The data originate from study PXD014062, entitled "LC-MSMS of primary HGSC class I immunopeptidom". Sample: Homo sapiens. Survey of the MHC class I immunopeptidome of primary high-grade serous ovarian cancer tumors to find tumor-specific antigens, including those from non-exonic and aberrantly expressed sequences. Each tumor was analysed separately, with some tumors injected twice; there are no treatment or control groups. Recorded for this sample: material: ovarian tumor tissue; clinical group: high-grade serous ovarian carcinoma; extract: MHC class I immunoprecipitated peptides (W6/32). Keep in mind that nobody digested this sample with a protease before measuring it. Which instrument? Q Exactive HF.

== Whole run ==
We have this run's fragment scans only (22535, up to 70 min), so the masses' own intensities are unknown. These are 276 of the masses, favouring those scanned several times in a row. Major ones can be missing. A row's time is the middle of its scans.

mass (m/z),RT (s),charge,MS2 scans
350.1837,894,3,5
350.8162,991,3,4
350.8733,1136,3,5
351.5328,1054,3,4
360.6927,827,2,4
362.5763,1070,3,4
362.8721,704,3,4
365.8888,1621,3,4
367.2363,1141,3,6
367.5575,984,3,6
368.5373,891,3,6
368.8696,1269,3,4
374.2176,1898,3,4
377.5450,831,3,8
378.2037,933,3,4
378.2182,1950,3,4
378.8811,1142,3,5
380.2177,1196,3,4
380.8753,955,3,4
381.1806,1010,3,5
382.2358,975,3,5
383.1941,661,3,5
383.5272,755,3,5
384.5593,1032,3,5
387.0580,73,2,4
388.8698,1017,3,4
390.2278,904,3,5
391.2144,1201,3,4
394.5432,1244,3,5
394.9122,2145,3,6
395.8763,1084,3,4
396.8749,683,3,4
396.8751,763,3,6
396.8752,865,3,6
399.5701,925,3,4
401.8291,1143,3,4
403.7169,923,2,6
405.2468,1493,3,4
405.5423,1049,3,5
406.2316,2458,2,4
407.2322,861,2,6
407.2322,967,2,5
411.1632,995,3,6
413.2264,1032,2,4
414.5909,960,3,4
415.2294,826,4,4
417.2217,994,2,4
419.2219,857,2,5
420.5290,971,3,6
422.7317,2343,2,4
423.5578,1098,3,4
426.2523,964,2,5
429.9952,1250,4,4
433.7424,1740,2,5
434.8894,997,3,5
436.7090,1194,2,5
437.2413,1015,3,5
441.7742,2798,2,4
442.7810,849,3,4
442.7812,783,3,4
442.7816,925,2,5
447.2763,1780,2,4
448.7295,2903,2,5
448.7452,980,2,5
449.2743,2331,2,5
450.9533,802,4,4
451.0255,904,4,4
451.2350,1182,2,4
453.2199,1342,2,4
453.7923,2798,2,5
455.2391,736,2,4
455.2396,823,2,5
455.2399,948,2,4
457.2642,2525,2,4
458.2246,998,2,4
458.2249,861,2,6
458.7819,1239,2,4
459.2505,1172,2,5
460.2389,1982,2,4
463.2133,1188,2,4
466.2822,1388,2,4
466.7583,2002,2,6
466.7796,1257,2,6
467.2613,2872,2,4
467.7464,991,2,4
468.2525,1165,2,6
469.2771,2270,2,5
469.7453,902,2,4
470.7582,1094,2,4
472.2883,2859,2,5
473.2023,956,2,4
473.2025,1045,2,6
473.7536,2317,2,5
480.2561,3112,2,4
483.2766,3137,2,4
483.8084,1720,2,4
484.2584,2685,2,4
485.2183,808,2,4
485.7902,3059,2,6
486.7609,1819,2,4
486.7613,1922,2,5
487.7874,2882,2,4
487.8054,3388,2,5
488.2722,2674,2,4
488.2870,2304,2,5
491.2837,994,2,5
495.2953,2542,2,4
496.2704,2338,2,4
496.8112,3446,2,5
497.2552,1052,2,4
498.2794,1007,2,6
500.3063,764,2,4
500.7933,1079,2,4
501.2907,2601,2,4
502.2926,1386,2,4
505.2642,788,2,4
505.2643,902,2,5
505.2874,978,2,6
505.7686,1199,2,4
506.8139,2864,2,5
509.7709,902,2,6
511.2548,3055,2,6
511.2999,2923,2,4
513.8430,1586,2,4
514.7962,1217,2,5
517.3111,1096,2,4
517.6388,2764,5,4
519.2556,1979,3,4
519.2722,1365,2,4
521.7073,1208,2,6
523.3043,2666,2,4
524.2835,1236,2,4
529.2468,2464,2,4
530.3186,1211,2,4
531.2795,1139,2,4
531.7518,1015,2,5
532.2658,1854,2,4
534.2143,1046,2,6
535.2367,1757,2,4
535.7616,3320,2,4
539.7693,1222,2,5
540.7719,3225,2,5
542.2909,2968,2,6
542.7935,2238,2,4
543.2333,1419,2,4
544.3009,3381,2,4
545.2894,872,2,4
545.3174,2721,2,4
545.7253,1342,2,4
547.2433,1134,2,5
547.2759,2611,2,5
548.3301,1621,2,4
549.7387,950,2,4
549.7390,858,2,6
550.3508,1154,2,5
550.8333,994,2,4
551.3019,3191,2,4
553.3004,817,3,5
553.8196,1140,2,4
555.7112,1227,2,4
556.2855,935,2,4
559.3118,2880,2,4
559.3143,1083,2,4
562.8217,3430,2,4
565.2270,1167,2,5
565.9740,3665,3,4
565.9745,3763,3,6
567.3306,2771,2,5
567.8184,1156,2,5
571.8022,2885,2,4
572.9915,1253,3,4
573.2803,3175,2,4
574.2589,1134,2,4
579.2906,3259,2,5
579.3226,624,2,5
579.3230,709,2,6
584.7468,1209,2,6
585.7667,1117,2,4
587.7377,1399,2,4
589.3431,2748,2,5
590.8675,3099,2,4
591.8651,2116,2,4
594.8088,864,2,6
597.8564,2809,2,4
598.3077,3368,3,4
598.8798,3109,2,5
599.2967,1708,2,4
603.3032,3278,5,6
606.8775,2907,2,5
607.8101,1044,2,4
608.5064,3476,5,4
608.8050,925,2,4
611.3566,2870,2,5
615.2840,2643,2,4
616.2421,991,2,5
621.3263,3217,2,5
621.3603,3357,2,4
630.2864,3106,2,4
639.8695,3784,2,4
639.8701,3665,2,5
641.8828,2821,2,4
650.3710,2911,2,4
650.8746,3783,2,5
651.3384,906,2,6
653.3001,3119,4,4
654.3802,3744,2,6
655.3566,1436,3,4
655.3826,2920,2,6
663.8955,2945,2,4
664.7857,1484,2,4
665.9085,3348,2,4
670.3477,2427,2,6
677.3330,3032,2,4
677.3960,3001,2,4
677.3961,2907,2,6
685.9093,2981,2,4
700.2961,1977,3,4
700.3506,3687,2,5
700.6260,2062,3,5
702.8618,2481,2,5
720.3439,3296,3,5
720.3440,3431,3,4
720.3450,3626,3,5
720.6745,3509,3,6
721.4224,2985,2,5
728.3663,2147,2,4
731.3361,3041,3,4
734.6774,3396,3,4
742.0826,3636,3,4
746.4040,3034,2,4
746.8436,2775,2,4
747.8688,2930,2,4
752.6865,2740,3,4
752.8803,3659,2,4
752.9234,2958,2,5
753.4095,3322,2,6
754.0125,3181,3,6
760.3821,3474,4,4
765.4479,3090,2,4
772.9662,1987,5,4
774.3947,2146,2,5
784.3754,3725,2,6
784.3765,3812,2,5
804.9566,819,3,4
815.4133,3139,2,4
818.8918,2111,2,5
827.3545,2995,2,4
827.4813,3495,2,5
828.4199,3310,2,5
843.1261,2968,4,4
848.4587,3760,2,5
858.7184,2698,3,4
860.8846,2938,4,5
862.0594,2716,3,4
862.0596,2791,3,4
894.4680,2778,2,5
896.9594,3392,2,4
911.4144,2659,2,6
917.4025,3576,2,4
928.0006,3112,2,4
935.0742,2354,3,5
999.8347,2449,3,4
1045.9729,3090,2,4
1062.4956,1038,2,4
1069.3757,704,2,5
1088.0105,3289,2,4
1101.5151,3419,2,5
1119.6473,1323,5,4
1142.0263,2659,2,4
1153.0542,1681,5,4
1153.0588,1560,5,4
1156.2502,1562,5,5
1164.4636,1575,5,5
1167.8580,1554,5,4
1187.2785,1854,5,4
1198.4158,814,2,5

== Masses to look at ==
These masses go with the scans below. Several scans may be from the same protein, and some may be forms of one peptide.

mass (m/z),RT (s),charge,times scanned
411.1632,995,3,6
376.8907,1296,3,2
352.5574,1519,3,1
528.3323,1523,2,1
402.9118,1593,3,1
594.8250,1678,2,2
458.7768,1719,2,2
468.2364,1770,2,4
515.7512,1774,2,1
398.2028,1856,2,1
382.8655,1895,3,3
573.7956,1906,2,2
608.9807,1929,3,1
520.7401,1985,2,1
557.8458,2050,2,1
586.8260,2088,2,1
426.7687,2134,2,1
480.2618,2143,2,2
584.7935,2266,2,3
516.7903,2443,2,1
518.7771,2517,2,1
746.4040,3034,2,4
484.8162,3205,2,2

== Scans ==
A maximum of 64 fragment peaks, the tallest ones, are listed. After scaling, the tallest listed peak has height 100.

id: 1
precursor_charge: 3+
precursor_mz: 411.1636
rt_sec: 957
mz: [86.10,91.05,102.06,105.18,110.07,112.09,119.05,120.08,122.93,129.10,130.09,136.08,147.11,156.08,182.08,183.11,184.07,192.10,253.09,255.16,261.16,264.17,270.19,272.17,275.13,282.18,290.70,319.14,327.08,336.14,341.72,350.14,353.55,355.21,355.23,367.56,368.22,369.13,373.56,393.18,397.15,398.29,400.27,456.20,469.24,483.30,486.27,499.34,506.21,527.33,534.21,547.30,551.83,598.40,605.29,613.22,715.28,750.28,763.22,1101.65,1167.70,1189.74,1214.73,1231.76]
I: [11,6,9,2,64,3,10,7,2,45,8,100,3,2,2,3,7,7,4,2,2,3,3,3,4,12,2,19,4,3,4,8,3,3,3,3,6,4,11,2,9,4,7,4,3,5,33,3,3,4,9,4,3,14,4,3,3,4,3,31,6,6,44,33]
Fragment matches: none
Suggested sequence: no reliable match

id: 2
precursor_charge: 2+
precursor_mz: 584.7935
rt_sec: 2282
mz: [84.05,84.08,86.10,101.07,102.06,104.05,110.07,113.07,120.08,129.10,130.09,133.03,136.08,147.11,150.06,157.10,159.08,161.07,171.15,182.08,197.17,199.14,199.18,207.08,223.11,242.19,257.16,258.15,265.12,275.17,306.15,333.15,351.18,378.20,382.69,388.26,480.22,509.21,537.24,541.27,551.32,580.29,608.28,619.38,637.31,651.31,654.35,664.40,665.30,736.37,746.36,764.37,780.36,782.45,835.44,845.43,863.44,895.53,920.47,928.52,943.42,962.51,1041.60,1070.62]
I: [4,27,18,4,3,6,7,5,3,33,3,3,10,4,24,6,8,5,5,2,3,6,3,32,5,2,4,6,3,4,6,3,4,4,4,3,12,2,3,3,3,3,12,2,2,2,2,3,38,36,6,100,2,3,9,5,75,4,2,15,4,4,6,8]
Fragment matches: 150.06 (y(1) +M); 207.08 (y(2) +G); 306.15 (y(3) +V); 157.10 (b(2) +VG); 351.18 (b(4) +GH); 480.22 (b(5) +E); 537.24 (b(6) +G); 608.28 (b(7) +A); 665.30 (b(8) +G); 333.15 (b(8)^2); 764.37 (b(9) +V); 382.69 (b(9)^2); 863.44 (b(10) +V); 962.51 (b(11) +V); 746.36 (b(9)-H2O); 845.43 (b(10)-H2O); 129.10 (a(2)); 580.29 (a(7)); 637.31 (a(8)); 736.37 (a(9)); 835.44 (a(10)); 171.15 (int. VV-CO); 199.14 (int. VV); 84.05 (E-H2O immonium); 102.06 (E immonium); 104.05 (M immonium); 110.07 (H immonium)
Suggested sequence: VGGHEGAGVVVGM (very strong, 99%)

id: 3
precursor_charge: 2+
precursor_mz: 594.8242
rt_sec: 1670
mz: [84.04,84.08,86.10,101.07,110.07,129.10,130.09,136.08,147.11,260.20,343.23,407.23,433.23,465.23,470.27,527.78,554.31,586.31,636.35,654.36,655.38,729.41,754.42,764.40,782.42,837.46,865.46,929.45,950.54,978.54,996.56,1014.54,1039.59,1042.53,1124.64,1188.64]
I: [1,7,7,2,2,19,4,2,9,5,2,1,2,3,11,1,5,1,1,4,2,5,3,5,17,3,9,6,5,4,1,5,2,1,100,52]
Fragment matches: 147.11 (y(1) +K); 260.20 (y(2) +L); 407.23 (y(3) +M(ox)); 470.27 (b(4)); 654.36 (b(6) +PS); 782.42 (b(7) +Q); 929.45 (b(8) +M(ox)); 465.23 (b(8)^2); 1042.53 (b(9) +L); 129.10 (y(1)-H2O); 130.09 (y(1)-NH3); 343.23 (y(3)-CH4SO); 655.38 (y(6)-CH4SO); 1014.54 (y(9)-H2O); 636.35 (b(6)-H2O); 764.40 (b(7)-H2O); 865.46 (b(8)-CH4SO); 978.54 (b(9)-CH4SO); 754.42 (a(7)); 586.31 (parent-NH3^2); 1188.64 (parent); 84.04 (E-H2O immonium); 84.08 (K-NH3 immonium); 86.10 (L/I immonium); 101.07 (Q immonium)
Suggested sequence: RLAEPSQM(ox)LK (very strong, 99%)

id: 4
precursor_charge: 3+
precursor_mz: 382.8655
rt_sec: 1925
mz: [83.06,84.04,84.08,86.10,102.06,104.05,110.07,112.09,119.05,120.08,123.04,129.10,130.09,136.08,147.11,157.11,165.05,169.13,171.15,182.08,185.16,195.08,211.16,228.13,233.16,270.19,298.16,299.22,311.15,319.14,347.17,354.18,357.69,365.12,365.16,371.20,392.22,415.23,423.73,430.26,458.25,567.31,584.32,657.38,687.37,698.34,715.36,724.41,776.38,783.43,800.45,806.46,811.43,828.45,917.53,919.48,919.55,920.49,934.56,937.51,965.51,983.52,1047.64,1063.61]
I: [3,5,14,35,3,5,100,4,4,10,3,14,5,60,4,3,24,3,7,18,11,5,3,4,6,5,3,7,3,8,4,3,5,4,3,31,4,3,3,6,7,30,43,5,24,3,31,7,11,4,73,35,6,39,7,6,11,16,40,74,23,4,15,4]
Fragment matches: 182.08 (y(1) +Y); 319.14 (y(2) +H); 776.38 (y(6)); 371.20 (b(3) +RVD); 584.32 (b(5) +GR); 715.36 (b(6) +M); 828.45 (b(7) +L); 965.51 (b(8) +H); 120.08 (b(2)-NH3^2); 354.18 (b(3)-NH3); 698.34 (b(6)-NH3); 811.43 (b(7)-NH3); 687.37 (a(6)); 800.45 (a(7)); 937.51 (a(8)); 458.25 (int. GRML); 86.10 (L/I immonium); 104.05 (M immonium); 110.07 (H immonium); 112.09 (R-NH3 immonium); 136.08 (Y immonium)
Suggested sequence: RVDGRMLHY (very strong, 99%)

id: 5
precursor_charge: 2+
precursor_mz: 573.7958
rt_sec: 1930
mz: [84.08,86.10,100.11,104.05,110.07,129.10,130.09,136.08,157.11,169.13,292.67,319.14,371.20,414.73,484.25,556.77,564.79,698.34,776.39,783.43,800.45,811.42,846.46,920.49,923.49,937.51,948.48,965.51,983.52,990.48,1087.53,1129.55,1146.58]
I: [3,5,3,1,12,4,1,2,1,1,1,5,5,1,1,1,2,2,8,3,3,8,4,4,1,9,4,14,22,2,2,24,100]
The same neutral mass as scan 4, at another charge and at about the same time. Recurring here: scan 4's b(3), b(8), y(2) and y(6).
Fragment matches: 319.14 (y(2) +HY); 776.39 (y(6)); 990.48 (y(8) +VD); 371.20 (b(3) +RVD); 292.67 (b(5)^2 +GR); 414.73 (b(7)^2 +ML); 965.51 (b(8) +H); 698.34 (b(6)-NH3); 811.42 (b(7)-NH3); 948.48 (b(8)-NH3); 937.51 (a(8)); 564.79 (parent-H2O^2); 1146.58 (parent); 86.10 (L/I immonium); 104.05 (M immonium); 110.07 (H immonium); 136.08 (Y immonium)
Suggested sequence: RVDGRMLHY (very strong, 99%)

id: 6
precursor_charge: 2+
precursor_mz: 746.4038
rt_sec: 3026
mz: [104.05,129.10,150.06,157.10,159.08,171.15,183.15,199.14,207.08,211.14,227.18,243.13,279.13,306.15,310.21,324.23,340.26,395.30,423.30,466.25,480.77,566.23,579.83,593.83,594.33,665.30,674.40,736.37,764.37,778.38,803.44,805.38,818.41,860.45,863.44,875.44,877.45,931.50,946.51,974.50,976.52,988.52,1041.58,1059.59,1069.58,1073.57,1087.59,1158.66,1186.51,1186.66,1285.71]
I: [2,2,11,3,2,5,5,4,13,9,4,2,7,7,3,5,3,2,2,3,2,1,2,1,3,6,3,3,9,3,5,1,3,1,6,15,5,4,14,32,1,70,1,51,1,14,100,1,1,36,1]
Against scan 2, this peptide measures about 323.22 Da heavier. The peaks in common include scan 2's y(1), y(2) and y(3). Moved by the same mass: that scan's b(4) to 674.40 (b(7) here), b(5) to 803.44 (b(8) here), b(6) to 860.45 (b(9) here), b(7) to 931.50 (b(10) here), b(8) to 988.52 (b(11) here).
Fragment matches: 150.06 (y(1) +M); 207.08 (y(2) +G); 306.15 (y(3) +V); 818.41 (y(9)); 211.14 (b(2) +LP); 324.23 (b(3) +L); 423.30 (b(4) +V); 674.40 (b(7) +GGH); 803.44 (b(8) +E); 860.45 (b(9) +G); 931.50 (b(10) +A); 466.25 (b(10)^2); 988.52 (b(11) +G); 1087.59 (b(12) +V); 1186.66 (b(13) +V); 593.83 (b(13)^2); 1285.71 (b(14) +V); 1069.58 (b(12)-H2O); 183.15 (a(2)); 395.30 (a(4)); 1059.59 (a(12)); 1158.66 (a(13)); 129.10 (int. VG-CO); 157.10 (int. VG); 171.15 (int. VV-CO); 199.14 (int. VV); 310.21 (int. PLV); 104.05 (M immonium)
Suggested sequence: LPLVGGHEGAGVVVGM (very strong, 99%)

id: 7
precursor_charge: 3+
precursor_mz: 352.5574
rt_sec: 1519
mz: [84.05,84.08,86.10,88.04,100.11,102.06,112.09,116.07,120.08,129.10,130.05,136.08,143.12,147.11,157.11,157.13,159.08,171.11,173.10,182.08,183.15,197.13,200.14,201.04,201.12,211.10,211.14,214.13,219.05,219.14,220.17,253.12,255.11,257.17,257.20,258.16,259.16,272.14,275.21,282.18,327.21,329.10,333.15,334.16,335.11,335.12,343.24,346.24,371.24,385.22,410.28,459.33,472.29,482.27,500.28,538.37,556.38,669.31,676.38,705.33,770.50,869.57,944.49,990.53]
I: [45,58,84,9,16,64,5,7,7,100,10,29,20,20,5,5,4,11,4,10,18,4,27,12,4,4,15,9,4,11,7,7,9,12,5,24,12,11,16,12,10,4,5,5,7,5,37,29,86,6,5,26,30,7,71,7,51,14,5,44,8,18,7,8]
Fragment matches: 147.11 (y(1) +K); 275.21 (y(2) +K); 346.24 (y(3) +A); 459.33 (y(4) +L); 556.38 (y(5) +P); 258.16 (b(2) +RT); 371.24 (b(3) +L); 500.28 (b(4) +E); 129.10 (y(1)-H2O); 257.20 (y(2)-H2O); 482.27 (b(4)-H2O); 343.24 (a(3)); 472.29 (a(4)); 282.18 (int. PLA); 410.28 (int. PLAK); 84.05 (E-H2O immonium); 84.08 (K-NH3 immonium); 86.10 (L/I immonium); 102.06 (E immonium); 112.09 (R-NH3 immonium)
Suggested sequence: RTLEPLAKK (very strong, 99%)

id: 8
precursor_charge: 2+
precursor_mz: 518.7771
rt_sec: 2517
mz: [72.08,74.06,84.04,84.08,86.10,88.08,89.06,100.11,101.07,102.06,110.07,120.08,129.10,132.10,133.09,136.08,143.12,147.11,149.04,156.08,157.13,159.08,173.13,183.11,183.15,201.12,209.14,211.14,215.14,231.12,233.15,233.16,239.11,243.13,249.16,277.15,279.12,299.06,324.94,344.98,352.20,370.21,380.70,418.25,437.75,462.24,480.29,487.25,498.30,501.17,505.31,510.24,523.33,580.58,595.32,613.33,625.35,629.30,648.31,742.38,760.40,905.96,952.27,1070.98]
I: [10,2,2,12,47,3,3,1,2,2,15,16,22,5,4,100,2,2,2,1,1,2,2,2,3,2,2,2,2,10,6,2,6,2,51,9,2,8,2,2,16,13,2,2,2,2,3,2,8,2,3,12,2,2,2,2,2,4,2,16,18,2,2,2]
Fragment matches: 132.10 (y(1) +L); 233.15 (y(2) +T); 370.21 (y(3) +H); 498.30 (y(4) +K); 613.33 (y(5) +D); 760.40 (y(6) +F); 380.70 (y(6)^2); 277.15 (b(2) +YL); 215.14 (y(2)-H2O); 352.20 (y(3)-H2O); 480.29 (y(4)-H2O); 595.32 (y(5)-H2O); 742.38 (y(6)-H2O); 249.16 (a(2)); 239.11 (int. HT); 74.06 (T immonium); 84.08 (K-NH3 immonium); 86.10 (L/I immonium); 110.07 (H immonium); 120.08 (F immonium); 136.08 (Y immonium)
Suggested sequence: YLFDKHTL (very strong, 99%)

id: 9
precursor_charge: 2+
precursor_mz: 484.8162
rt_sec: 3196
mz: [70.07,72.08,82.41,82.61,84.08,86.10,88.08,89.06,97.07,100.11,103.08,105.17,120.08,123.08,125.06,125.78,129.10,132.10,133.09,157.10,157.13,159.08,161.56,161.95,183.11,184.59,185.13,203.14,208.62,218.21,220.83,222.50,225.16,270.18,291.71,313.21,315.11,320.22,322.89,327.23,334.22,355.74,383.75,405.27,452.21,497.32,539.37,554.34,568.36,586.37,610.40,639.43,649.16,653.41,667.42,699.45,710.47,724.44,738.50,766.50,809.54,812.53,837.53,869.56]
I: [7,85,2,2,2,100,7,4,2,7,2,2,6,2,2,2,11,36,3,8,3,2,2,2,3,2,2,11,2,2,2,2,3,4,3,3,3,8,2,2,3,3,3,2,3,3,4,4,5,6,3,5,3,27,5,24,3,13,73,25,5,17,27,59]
Fragment matches: 132.10 (y(1) +L); 203.14 (y(2) +A); 586.37 (y(5) +RNL); 699.45 (y(6) +I); 812.53 (y(7) +L); 869.56 (y(8) +G); 157.10 (b(2) +VG); 270.18 (b(3) +L); 539.37 (b(5) +IR); 653.41 (b(6) +N); 766.50 (b(7) +L); 383.75 (b(7)^2); 837.53 (b(8) +A); 185.13 (y(2)-H2O); 129.10 (a(2)); 738.50 (a(7)); 809.54 (a(8)); 497.32 (int. LIRN); 72.08 (V immonium); 86.10 (L/I immonium)
Suggested sequence: VGLIRNLAL (very strong, 99%)

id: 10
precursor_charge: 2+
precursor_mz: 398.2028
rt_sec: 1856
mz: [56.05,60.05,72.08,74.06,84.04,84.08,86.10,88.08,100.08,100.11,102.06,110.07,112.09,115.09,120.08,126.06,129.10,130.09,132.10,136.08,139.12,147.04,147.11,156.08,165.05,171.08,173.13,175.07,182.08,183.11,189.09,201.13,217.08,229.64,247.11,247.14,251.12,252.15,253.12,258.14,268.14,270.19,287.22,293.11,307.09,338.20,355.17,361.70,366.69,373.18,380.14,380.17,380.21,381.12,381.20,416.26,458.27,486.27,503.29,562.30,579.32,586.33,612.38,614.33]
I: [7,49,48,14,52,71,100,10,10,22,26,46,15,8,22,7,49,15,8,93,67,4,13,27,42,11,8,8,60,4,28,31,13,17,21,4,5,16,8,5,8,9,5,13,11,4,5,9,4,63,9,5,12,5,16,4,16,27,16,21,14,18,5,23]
Fragment matches: none
Suggested sequence: none found

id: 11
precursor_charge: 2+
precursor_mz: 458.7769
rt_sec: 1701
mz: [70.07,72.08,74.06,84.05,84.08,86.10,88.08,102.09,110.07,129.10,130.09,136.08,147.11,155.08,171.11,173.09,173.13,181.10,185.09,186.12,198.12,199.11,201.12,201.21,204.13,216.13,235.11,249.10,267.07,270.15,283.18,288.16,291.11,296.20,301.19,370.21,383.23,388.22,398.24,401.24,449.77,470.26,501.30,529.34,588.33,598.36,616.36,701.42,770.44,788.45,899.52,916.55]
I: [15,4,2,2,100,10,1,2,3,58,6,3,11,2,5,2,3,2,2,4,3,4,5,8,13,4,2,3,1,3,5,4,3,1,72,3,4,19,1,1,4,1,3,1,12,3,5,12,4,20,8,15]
Fragment matches: 147.11 (y(1) +K); 204.13 (y(2) +G); 301.19 (y(3) +P); 388.22 (y(4) +S); 501.30 (y(5) +L); 588.33 (y(6) +S); 701.42 (y(7) +L); 788.45 (y(8) +S); 216.13 (b(2) +KS); 529.34 (b(5) +LSL); 616.36 (b(6) +S); 770.44 (b(8) +PG); 129.10 (y(1)-H2O); 130.09 (y(1)-NH3); 186.12 (y(2)-H2O); 283.18 (y(3)-H2O); 370.21 (y(4)-H2O); 198.12 (b(2)-H2O); 199.11 (b(2)-NH3); 398.24 (b(4)-H2O); 598.36 (b(6)-H2O); 449.77 (parent-H2O^2); 916.55 (parent); 155.08 (int. PG); 173.13 (int. SL-CO); 185.09 (int. SP); 201.12 (int. SL); 270.15 (int. SLS-H2O); 288.16 (int. SLS); 401.24 (int. SLSL); 70.07 (P immonium); 84.08 (K-NH3 immonium); 86.10 (L/I immonium)
Suggested sequence: KSLSLSPGK (very strong, 99%)

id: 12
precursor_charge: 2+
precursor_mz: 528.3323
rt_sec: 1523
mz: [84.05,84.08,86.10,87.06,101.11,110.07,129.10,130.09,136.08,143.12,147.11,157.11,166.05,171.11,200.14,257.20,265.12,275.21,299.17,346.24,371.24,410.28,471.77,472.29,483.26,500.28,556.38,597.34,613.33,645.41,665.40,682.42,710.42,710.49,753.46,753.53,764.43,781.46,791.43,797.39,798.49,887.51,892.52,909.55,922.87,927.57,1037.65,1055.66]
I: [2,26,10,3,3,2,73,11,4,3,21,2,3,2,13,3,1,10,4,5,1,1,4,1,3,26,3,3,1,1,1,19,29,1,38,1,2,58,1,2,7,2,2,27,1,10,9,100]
Same neutral mass as scan 7, at another charge and at about the same time. Shared peaks include that scan's b(3), b(4), y(1), y(2), y(3) and y(5).
Fragment matches: 147.11 (y(1) +K); 275.21 (y(2) +K); 346.24 (y(3) +A); 556.38 (y(5) +PL); 371.24 (b(3) +RTL); 500.28 (b(4) +E); 597.34 (b(5) +P); 299.17 (b(5)^2); 710.42 (b(6) +L); 781.46 (b(7) +A); 909.55 (b(8) +K); 129.10 (y(1)-H2O); 130.09 (y(1)-NH3); 257.20 (y(2)-H2O); 483.26 (b(4)-NH3); 764.43 (b(7)-NH3); 892.52 (b(8)-NH3); 472.29 (a(4)); 682.42 (a(6)); 753.46 (a(7)); 1055.66 (parent); 410.28 (int. PLAK); 84.05 (E-H2O immonium); 84.08 (K-NH3 immonium); 86.10 (L/I immonium); 101.11 (K immonium)
Suggested sequence: RTLEPLAKK (very strong, 99%)

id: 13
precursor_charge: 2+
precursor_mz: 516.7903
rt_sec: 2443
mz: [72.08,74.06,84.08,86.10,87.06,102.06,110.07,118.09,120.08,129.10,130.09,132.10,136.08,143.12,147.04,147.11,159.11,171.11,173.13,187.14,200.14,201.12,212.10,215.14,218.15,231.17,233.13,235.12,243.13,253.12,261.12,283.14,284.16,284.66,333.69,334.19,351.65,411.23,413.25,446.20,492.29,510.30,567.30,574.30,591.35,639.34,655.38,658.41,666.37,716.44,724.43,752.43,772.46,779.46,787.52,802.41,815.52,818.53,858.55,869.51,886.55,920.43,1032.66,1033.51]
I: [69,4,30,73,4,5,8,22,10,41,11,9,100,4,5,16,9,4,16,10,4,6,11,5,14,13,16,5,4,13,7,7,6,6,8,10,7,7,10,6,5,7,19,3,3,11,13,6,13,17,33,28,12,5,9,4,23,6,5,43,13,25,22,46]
Fragment matches: 118.09 (y(1) +V); 231.17 (y(2) +L); 658.41 (y(6)); 772.46 (y(7) +N); 869.51 (y(8) +P); 261.12 (b(2) +YP); 446.20 (b(4) +NA); 574.30 (b(5) +K); 802.41 (b(7) +VE); 233.13 (a(2)); 283.14 (int. PNA); 411.23 (int. PNAK); 413.25 (int. NAKV); 510.30 (int. PNAKV); 639.34 (int. PNAKVE); 72.08 (V immonium); 84.08 (K-NH3 immonium); 86.10 (L/I immonium); 87.06 (N immonium); 102.06 (E immonium); 136.08 (Y immonium)
Suggested sequence: YPNAKVELV (very strong, 99%)

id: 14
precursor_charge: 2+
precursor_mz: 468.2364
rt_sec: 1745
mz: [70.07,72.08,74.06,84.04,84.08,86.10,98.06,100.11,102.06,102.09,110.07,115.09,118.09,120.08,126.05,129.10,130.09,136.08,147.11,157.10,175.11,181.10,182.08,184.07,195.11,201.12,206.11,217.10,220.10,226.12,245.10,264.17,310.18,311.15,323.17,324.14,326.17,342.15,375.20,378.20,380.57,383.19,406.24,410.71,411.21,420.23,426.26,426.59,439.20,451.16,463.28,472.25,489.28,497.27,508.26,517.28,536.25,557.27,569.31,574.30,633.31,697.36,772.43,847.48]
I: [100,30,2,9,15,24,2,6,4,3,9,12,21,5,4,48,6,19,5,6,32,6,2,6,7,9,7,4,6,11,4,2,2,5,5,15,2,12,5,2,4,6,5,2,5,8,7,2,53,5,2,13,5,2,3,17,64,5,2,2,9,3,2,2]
Fragment matches: 118.09 (y(1) +V); 175.11 (y(2) +G); 497.27 (y(5) +PPQ); 245.10 (b(2) +M(ox)P); 342.15 (b(3) +P); 439.20 (b(4) +P); 536.25 (b(5) +P); 633.31 (b(6) +P); 157.10 (y(2)-H2O); 383.19 (y(4)-NH3); 181.10 (b(2)-CH4SO); 324.14 (b(3)-H2O); 375.20 (b(4)-CH4SO); 472.25 (b(5)-CH4SO); 569.31 (b(6)-CH4SO); 697.36 (b(7)-CH4SO); 217.10 (a(2)); 411.21 (a(4)); 508.26 (a(5)); 195.11 (int. PP); 226.12 (int. PQ); 323.17 (int. PPQ); 420.23 (int. PPPQ); 517.28 (int. PPPPQ); 574.30 (int. PPPPQG); 70.07 (P immonium); 72.08 (V immonium); 84.04 (Q-NH3 immonium)
Suggested sequence: M(ox)PPPPPQGV (very strong, 99%)

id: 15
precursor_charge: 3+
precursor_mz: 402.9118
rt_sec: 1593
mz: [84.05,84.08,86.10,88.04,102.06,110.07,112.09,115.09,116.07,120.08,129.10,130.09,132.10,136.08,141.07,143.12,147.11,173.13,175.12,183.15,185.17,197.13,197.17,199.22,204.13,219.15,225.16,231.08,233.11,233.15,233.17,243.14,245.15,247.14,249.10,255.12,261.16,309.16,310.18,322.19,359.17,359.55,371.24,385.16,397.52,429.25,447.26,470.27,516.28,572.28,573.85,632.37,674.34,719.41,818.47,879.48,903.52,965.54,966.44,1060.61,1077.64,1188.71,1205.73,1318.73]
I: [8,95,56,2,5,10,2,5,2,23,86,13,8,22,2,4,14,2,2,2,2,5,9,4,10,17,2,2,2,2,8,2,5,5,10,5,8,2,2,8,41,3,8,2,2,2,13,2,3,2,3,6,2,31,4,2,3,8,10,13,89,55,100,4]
Fragment matches: 147.11 (y(1) +K); 204.13 (y(2) +G); 447.26 (y(5) +SGV); 719.41 (y(8) +SGK); 818.47 (y(9) +V); 965.54 (y(10) +F); 632.37 (b(6)); 1060.61 (b(11)); 129.10 (y(1)-H2O); 130.09 (y(1)-NH3); 429.25 (y(5)-H2O); 225.16 (b(2)-NH3); 371.24 (b(3)-H2O); 84.08 (K-NH3 immonium); 86.10 (L/I immonium); 120.08 (F immonium)
Suggested sequence: KIFVSGKSGVGK (very strong, 99%)

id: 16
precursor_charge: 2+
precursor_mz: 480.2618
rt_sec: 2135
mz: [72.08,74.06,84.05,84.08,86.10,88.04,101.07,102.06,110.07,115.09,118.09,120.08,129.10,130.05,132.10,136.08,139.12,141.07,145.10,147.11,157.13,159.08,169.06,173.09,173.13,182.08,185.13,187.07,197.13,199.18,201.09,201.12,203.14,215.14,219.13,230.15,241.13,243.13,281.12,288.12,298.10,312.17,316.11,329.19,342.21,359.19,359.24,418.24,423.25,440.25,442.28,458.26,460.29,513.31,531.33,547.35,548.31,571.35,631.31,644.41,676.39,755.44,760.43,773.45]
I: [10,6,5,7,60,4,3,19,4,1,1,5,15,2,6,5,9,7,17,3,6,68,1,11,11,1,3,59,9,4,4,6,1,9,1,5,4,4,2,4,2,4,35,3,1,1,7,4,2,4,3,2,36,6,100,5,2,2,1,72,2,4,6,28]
Fragment matches: 132.10 (y(1) +L); 203.14 (y(2) +A); 359.24 (y(3) +R); 460.29 (y(4) +T); 531.33 (y(5) +A); 644.41 (y(6) +L); 773.45 (y(7) +E); 187.07 (b(2) +DA); 316.11 (b(3) +E); 185.13 (y(2)-H2O); 342.21 (y(3)-NH3); 442.28 (y(4)-H2O); 513.31 (y(5)-H2O); 755.44 (y(7)-H2O); 169.06 (b(2)-H2O); 298.10 (b(3)-H2O); 88.04 (a(1)); 159.08 (a(2)); 288.12 (a(3)); 145.10 (int. AT-CO); 173.09 (int. AT); 201.09 (int. AE); 215.14 (int. EL-CO); 243.13 (int. EL); 329.19 (int. ATR); 74.06 (T immonium); 84.05 (E-H2O immonium); 86.10 (L/I immonium); 102.06 (E immonium)
Suggested sequence: DAELATRAL (weak, 50%) or DAELATRAI (weak, 50%)

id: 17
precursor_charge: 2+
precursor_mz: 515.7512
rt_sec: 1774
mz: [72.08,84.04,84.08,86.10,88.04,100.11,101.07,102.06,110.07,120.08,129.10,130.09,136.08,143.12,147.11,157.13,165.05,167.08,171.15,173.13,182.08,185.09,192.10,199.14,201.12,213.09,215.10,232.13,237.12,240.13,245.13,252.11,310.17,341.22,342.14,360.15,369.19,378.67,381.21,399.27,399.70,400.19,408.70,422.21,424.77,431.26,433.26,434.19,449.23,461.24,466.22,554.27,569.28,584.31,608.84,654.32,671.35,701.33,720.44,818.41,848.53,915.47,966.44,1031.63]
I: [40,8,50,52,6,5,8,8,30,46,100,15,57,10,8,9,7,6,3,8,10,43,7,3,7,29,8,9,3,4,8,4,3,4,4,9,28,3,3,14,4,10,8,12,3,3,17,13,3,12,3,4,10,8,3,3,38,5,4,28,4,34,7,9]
Fragment matches: 232.13 (y(2) +NV); 369.19 (y(3) +H); 584.31 (y(5) +SK); 671.35 (y(6) +S); 818.41 (y(7) +F); 915.47 (y(8) +P); 213.09 (b(2) +DP); 360.15 (b(3) +F); 400.19 (b(7)^2); 215.10 (y(2)-NH3); 654.32 (y(6)-NH3); 449.23 (y(8)-H2O^2); 342.14 (b(3)-H2O); 88.04 (a(1)); 185.09 (a(2)); 245.13 (int. PF); 252.11 (int. HN); 72.08 (V immonium); 84.08 (K-NH3 immonium); 110.07 (H immonium); 120.08 (F immonium)
Suggested sequence: DPFSSKHNV (very strong, 99%)

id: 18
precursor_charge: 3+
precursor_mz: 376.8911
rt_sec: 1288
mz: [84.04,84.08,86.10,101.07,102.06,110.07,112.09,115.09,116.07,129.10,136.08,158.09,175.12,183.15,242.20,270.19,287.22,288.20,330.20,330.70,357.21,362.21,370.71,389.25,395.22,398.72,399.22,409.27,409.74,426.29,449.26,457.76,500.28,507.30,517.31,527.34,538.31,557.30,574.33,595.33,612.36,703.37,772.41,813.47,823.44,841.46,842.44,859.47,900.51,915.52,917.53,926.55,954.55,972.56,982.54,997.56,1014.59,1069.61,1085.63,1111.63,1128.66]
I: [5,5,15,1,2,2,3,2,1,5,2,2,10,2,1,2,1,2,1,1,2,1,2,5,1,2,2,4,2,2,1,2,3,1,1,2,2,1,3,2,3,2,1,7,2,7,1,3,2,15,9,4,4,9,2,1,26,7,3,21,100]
Fragment matches: 175.12 (y(1) +R); 288.20 (y(2) +L); 389.25 (y(3) +T); 517.31 (y(4) +Q); 574.33 (y(5) +G); 703.37 (y(6) +E); 859.47 (y(7) +R); 972.56 (y(8) +L); 270.19 (b(2) +RL); 426.29 (b(3) +R); 612.36 (b(5) +EG); 370.71 (b(6)^2 +Q); 841.46 (b(7) +T); 954.55 (b(8) +L); 158.09 (y(1)-NH3); 500.28 (y(4)-NH3); 557.30 (y(5)-NH3); 842.44 (y(7)-NH3); 409.27 (b(3)-NH3); 538.31 (b(4)-NH3); 595.33 (b(5)-NH3); 242.20 (a(2)); 813.47 (a(7)); 926.55 (a(8)); 1128.66 (parent); 84.04 (E-H2O immonium); 86.10 (L/I immonium); 101.07 (Q immonium); 102.06 (E immonium); 112.09 (R-NH3 immonium)
Suggested sequence: RLREGQTLR (very strong, 99%)

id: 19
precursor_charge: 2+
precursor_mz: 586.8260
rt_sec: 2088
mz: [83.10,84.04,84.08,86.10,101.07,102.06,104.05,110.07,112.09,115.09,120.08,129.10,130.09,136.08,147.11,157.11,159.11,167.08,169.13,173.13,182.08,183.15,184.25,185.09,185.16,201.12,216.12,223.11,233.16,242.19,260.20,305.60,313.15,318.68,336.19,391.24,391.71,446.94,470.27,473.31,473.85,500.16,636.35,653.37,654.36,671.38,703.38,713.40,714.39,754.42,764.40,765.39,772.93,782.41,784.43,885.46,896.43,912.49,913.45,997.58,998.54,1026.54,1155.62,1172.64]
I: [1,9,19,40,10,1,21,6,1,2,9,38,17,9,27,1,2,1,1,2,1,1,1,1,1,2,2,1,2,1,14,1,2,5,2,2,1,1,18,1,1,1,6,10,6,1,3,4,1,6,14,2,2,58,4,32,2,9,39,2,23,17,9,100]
Compared with scan 3, this peptide measures about 16.00 Da lighter. Shared peaks include scan 3's b(4), b(6), b(7), y(1) and y(2). Moved by the same mass: that scan's b(8) to 913.45, b(9) to 1026.54, y(3) to 391.24.
Fragment matches: 147.11 (y(1) +K); 260.20 (y(2) +L); 391.24 (y(3) +M); 703.38 (y(6) +PSQ); 470.27 (b(4)); 654.36 (b(6) +PS); 782.41 (b(7) +Q); 391.71 (b(7)^2); 913.45 (b(8) +M); 1026.54 (b(9) +L); 129.10 (y(1)-H2O); 130.09 (y(1)-NH3); 242.19 (y(2)-H2O); 998.54 (y(9)-H2O); 636.35 (b(6)-H2O); 318.68 (b(6)-H2O^2); 764.40 (b(7)-H2O); 765.39 (b(7)-NH3); 896.43 (b(8)-NH3); 754.42 (a(7)); 885.46 (a(8)); 1172.64 (parent); 167.08 (int. PS-H2O); 185.09 (int. PS); 313.15 (int. PSQ); 84.04 (E-H2O immonium); 84.08 (K-NH3 immonium); 86.10 (L/I immonium); 101.07 (Q immonium); 102.06 (E immonium); 104.05 (M immonium); 112.09 (R-NH3 immonium)
Suggested sequence: RLAEPSQMLK (very strong, 99%)

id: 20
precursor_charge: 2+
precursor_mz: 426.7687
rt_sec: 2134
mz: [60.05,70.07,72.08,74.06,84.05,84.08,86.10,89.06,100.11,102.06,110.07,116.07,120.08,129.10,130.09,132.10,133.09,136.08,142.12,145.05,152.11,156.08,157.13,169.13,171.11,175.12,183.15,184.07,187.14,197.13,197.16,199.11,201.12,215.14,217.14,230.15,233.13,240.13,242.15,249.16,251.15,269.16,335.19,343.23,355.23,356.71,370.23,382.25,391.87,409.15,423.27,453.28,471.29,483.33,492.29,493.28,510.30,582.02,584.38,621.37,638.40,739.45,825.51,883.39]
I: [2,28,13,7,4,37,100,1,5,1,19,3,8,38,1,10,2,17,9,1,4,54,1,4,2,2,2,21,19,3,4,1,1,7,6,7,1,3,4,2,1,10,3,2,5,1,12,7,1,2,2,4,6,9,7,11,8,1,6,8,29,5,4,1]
Fragment matches: 156.08 (y(1) +H); 269.16 (y(2) +L); 382.25 (y(3) +L); 510.30 (y(4) +Q); 638.40 (y(5) +K); 739.45 (y(6) +T); 370.23 (y(6)^2); 215.14 (b(2) +LT); 343.23 (b(3) +K); 471.29 (b(4) +Q); 584.38 (b(5) +L); 251.15 (y(2)-H2O); 492.29 (y(4)-H2O); 493.28 (y(4)-NH3); 621.37 (y(5)-NH3); 197.13 (b(2)-H2O); 453.28 (b(4)-H2O); 187.14 (a(2)); 230.15 (int. TK); 242.15 (int. QL); 355.23 (int. QLL); 483.33 (int. KQLL); 74.06 (T immonium); 84.05 (Q-NH3 immonium); 84.08 (K-NH3 immonium); 86.10 (L/I immonium); 110.07 (H immonium)
Suggested sequence: LTKQLLH (strong, 90%)

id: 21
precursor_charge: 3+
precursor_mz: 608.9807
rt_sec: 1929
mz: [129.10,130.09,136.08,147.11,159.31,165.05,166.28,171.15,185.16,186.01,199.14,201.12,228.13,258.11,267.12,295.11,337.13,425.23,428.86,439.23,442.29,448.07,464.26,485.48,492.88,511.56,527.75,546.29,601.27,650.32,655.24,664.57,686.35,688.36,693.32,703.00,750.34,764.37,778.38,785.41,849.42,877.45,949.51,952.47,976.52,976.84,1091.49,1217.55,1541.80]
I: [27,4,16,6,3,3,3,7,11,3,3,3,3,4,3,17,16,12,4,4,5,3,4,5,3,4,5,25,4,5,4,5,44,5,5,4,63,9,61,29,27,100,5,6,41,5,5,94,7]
Fragment matches: 147.11 (y(1) +K); 546.29 (y(5)); 693.32 (y(6) +M(ox)); 750.34 (y(7) +G); 849.42 (y(8) +V); 464.26 (b(5)); 650.32 (b(7) +EG); 778.38 (b(9) +AG); 877.45 (b(10) +V); 439.23 (b(10)^2); 976.52 (b(11) +V); 129.10 (y(1)-H2O); 130.09 (y(1)-NH3); 686.35 (y(7)-CH4SO); 785.41 (y(8)-CH4SO); 185.16 (a(2)); 171.15 (int. VV-CO); 199.14 (int. VV); 228.13 (int. AGV); 258.11 (int. EGA)
Suggested sequence: LVGGHEGAGVVVGM(ox)GENVK (very strong, 99%)

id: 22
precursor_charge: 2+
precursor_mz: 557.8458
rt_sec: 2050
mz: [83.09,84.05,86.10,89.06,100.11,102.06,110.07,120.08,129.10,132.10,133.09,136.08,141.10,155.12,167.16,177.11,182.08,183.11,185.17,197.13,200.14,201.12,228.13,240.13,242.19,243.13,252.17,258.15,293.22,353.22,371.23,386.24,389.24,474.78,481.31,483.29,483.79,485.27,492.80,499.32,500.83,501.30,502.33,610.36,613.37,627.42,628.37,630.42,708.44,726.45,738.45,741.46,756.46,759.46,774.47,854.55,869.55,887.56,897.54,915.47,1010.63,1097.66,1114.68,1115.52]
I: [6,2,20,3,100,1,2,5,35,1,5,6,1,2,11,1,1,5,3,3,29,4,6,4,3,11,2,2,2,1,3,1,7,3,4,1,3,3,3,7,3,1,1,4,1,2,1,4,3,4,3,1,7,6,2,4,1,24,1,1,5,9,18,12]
Fragment matches: 132.10 (y(1) +L); 389.24 (y(3) +KE); 502.33 (y(4) +I); 630.42 (y(5) +K); 759.46 (y(6) +E); 887.56 (y(7) +K); 500.83 (y(8)^2 +L); 228.13 (b(2) +NL); 485.27 (b(4) +KE); 613.37 (b(5) +K); 726.45 (b(6) +I); 854.55 (b(7) +K); 243.13 (y(2)-H2O); 371.23 (y(3)-H2O); 741.46 (y(6)-H2O); 869.55 (y(7)-H2O); 708.44 (b(6)-H2O); 483.29 (b(8)-H2O^2); 483.79 (b(8)-NH3^2); 200.14 (a(2)); 1114.68 (parent); 386.24 (int. KEK); 499.32 (int. LKEK); 84.05 (E-H2O immonium); 86.10 (L/I immonium); 102.06 (E immonium)
Suggested sequence: NLKEKIKEL (very strong, 99%)

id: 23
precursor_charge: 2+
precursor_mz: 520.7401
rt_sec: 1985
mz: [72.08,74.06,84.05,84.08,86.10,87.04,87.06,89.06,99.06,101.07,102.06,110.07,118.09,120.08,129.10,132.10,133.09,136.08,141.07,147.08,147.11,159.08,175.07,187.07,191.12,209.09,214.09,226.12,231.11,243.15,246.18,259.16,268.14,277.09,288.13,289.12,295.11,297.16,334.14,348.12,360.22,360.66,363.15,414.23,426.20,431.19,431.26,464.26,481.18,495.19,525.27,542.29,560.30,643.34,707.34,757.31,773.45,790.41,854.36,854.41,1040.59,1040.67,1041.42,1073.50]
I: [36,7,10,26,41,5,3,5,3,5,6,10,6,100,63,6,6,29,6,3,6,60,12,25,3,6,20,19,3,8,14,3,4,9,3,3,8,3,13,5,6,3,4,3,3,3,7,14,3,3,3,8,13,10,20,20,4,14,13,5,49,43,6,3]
Fragment matches: 118.09 (y(1) +V); 246.18 (y(2) +K); 360.22 (y(3) +N); 431.26 (y(4) +A); 560.30 (y(5) +E); 707.34 (y(6) +M(ox)); 854.41 (y(7) +F); 187.07 (b(2) +DA); 334.14 (b(3) +F); 481.18 (b(4) +M(ox)); 414.23 (y(4)-NH3); 542.29 (y(5)-H2O); 643.34 (y(6)-CH4SO); 790.41 (y(7)-CH4SO); 159.08 (a(2)); 348.12 (int. M(ox)EA); 495.19 (int. AFM(ox)E); 72.08 (V immonium); 84.05 (E-H2O immonium); 84.08 (K-NH3 immonium); 87.06 (N immonium); 102.06 (E immonium); 120.08 (F immonium)
Suggested sequence: DAFM(ox)EANKV (very strong, 99%)

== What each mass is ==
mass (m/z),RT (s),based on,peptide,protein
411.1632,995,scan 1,unknown,-
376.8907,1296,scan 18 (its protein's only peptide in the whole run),RLREGQTLR,HAX1 (rests on one peptide)
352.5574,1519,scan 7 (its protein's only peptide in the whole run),RTLEPLAKK,CEBPZOS (rests on one peptide)
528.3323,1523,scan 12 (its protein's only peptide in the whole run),RTLEPLAKK,CEBPZOS (rests on one peptide)
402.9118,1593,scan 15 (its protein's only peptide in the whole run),KIFVSGKSGVGK,CPLANE2 (rests on one peptide)
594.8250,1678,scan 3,RLAEPSQM(ox)LK,CTNNB1
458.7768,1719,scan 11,KSLSLSPGK,Immunoglobulin gamma-1 heavy chain (P0DOX5)
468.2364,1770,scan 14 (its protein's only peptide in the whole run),M(ox)PPPPPQGV,RAD21 (rests on one peptide)
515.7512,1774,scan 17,DPFSSKHNV,SMC3
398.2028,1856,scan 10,unknown,-
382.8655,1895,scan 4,RVDGRMLHY,PPFIBP1
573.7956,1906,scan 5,RVDGRMLHY,PPFIBP1
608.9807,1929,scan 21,LVGGHEGAGVVVGM(ox)GENVK,"ADH1 of Saccharomyces cerevisiae, a contaminant"
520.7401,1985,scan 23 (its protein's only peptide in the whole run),DAFM(ox)EANKV,FAM193A (rests on one peptide)
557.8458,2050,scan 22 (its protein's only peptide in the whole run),NLKEKIKEL,KDM1A (rests on one peptide)
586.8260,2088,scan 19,RLAEPSQMLK,CTNNB1
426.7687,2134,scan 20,LTKQLLH,-
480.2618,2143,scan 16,DAELATRAL (I or L uncertain),CTNNB1 (or a close relative)
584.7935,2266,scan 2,VGGHEGAGVVVGM,"ADH1 of Saccharomyces cerevisiae, a contaminant"
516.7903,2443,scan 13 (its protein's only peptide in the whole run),YPNAKVELV,PDLIM4 (rests on one peptide)
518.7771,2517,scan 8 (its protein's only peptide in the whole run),YLFDKHTL,FTH1 (rests on one peptide)
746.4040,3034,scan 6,LPLVGGHEGAGVVVGM,"ADH1 of Saccharomyces cerevisiae, a contaminant"
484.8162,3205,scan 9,VGLIRNLAL,CTNNB1

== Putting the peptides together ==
- Scans 2, 6 and 21: 3 peptides of Alcohol dehydrogenase 1 (ADH1, P00330, Saccharomyces cerevisiae), a common contaminant. These scans cover residues 61-81 of its 348 residues.
- Scans 3, 9, 16 and 19: 3 peptides of Catenin beta-1 (CTNNB1, P35222). These scans cover residues 124-133, 145-153 and 511-519 of its 781 residues. 1 of the peptides could also come from a close relative.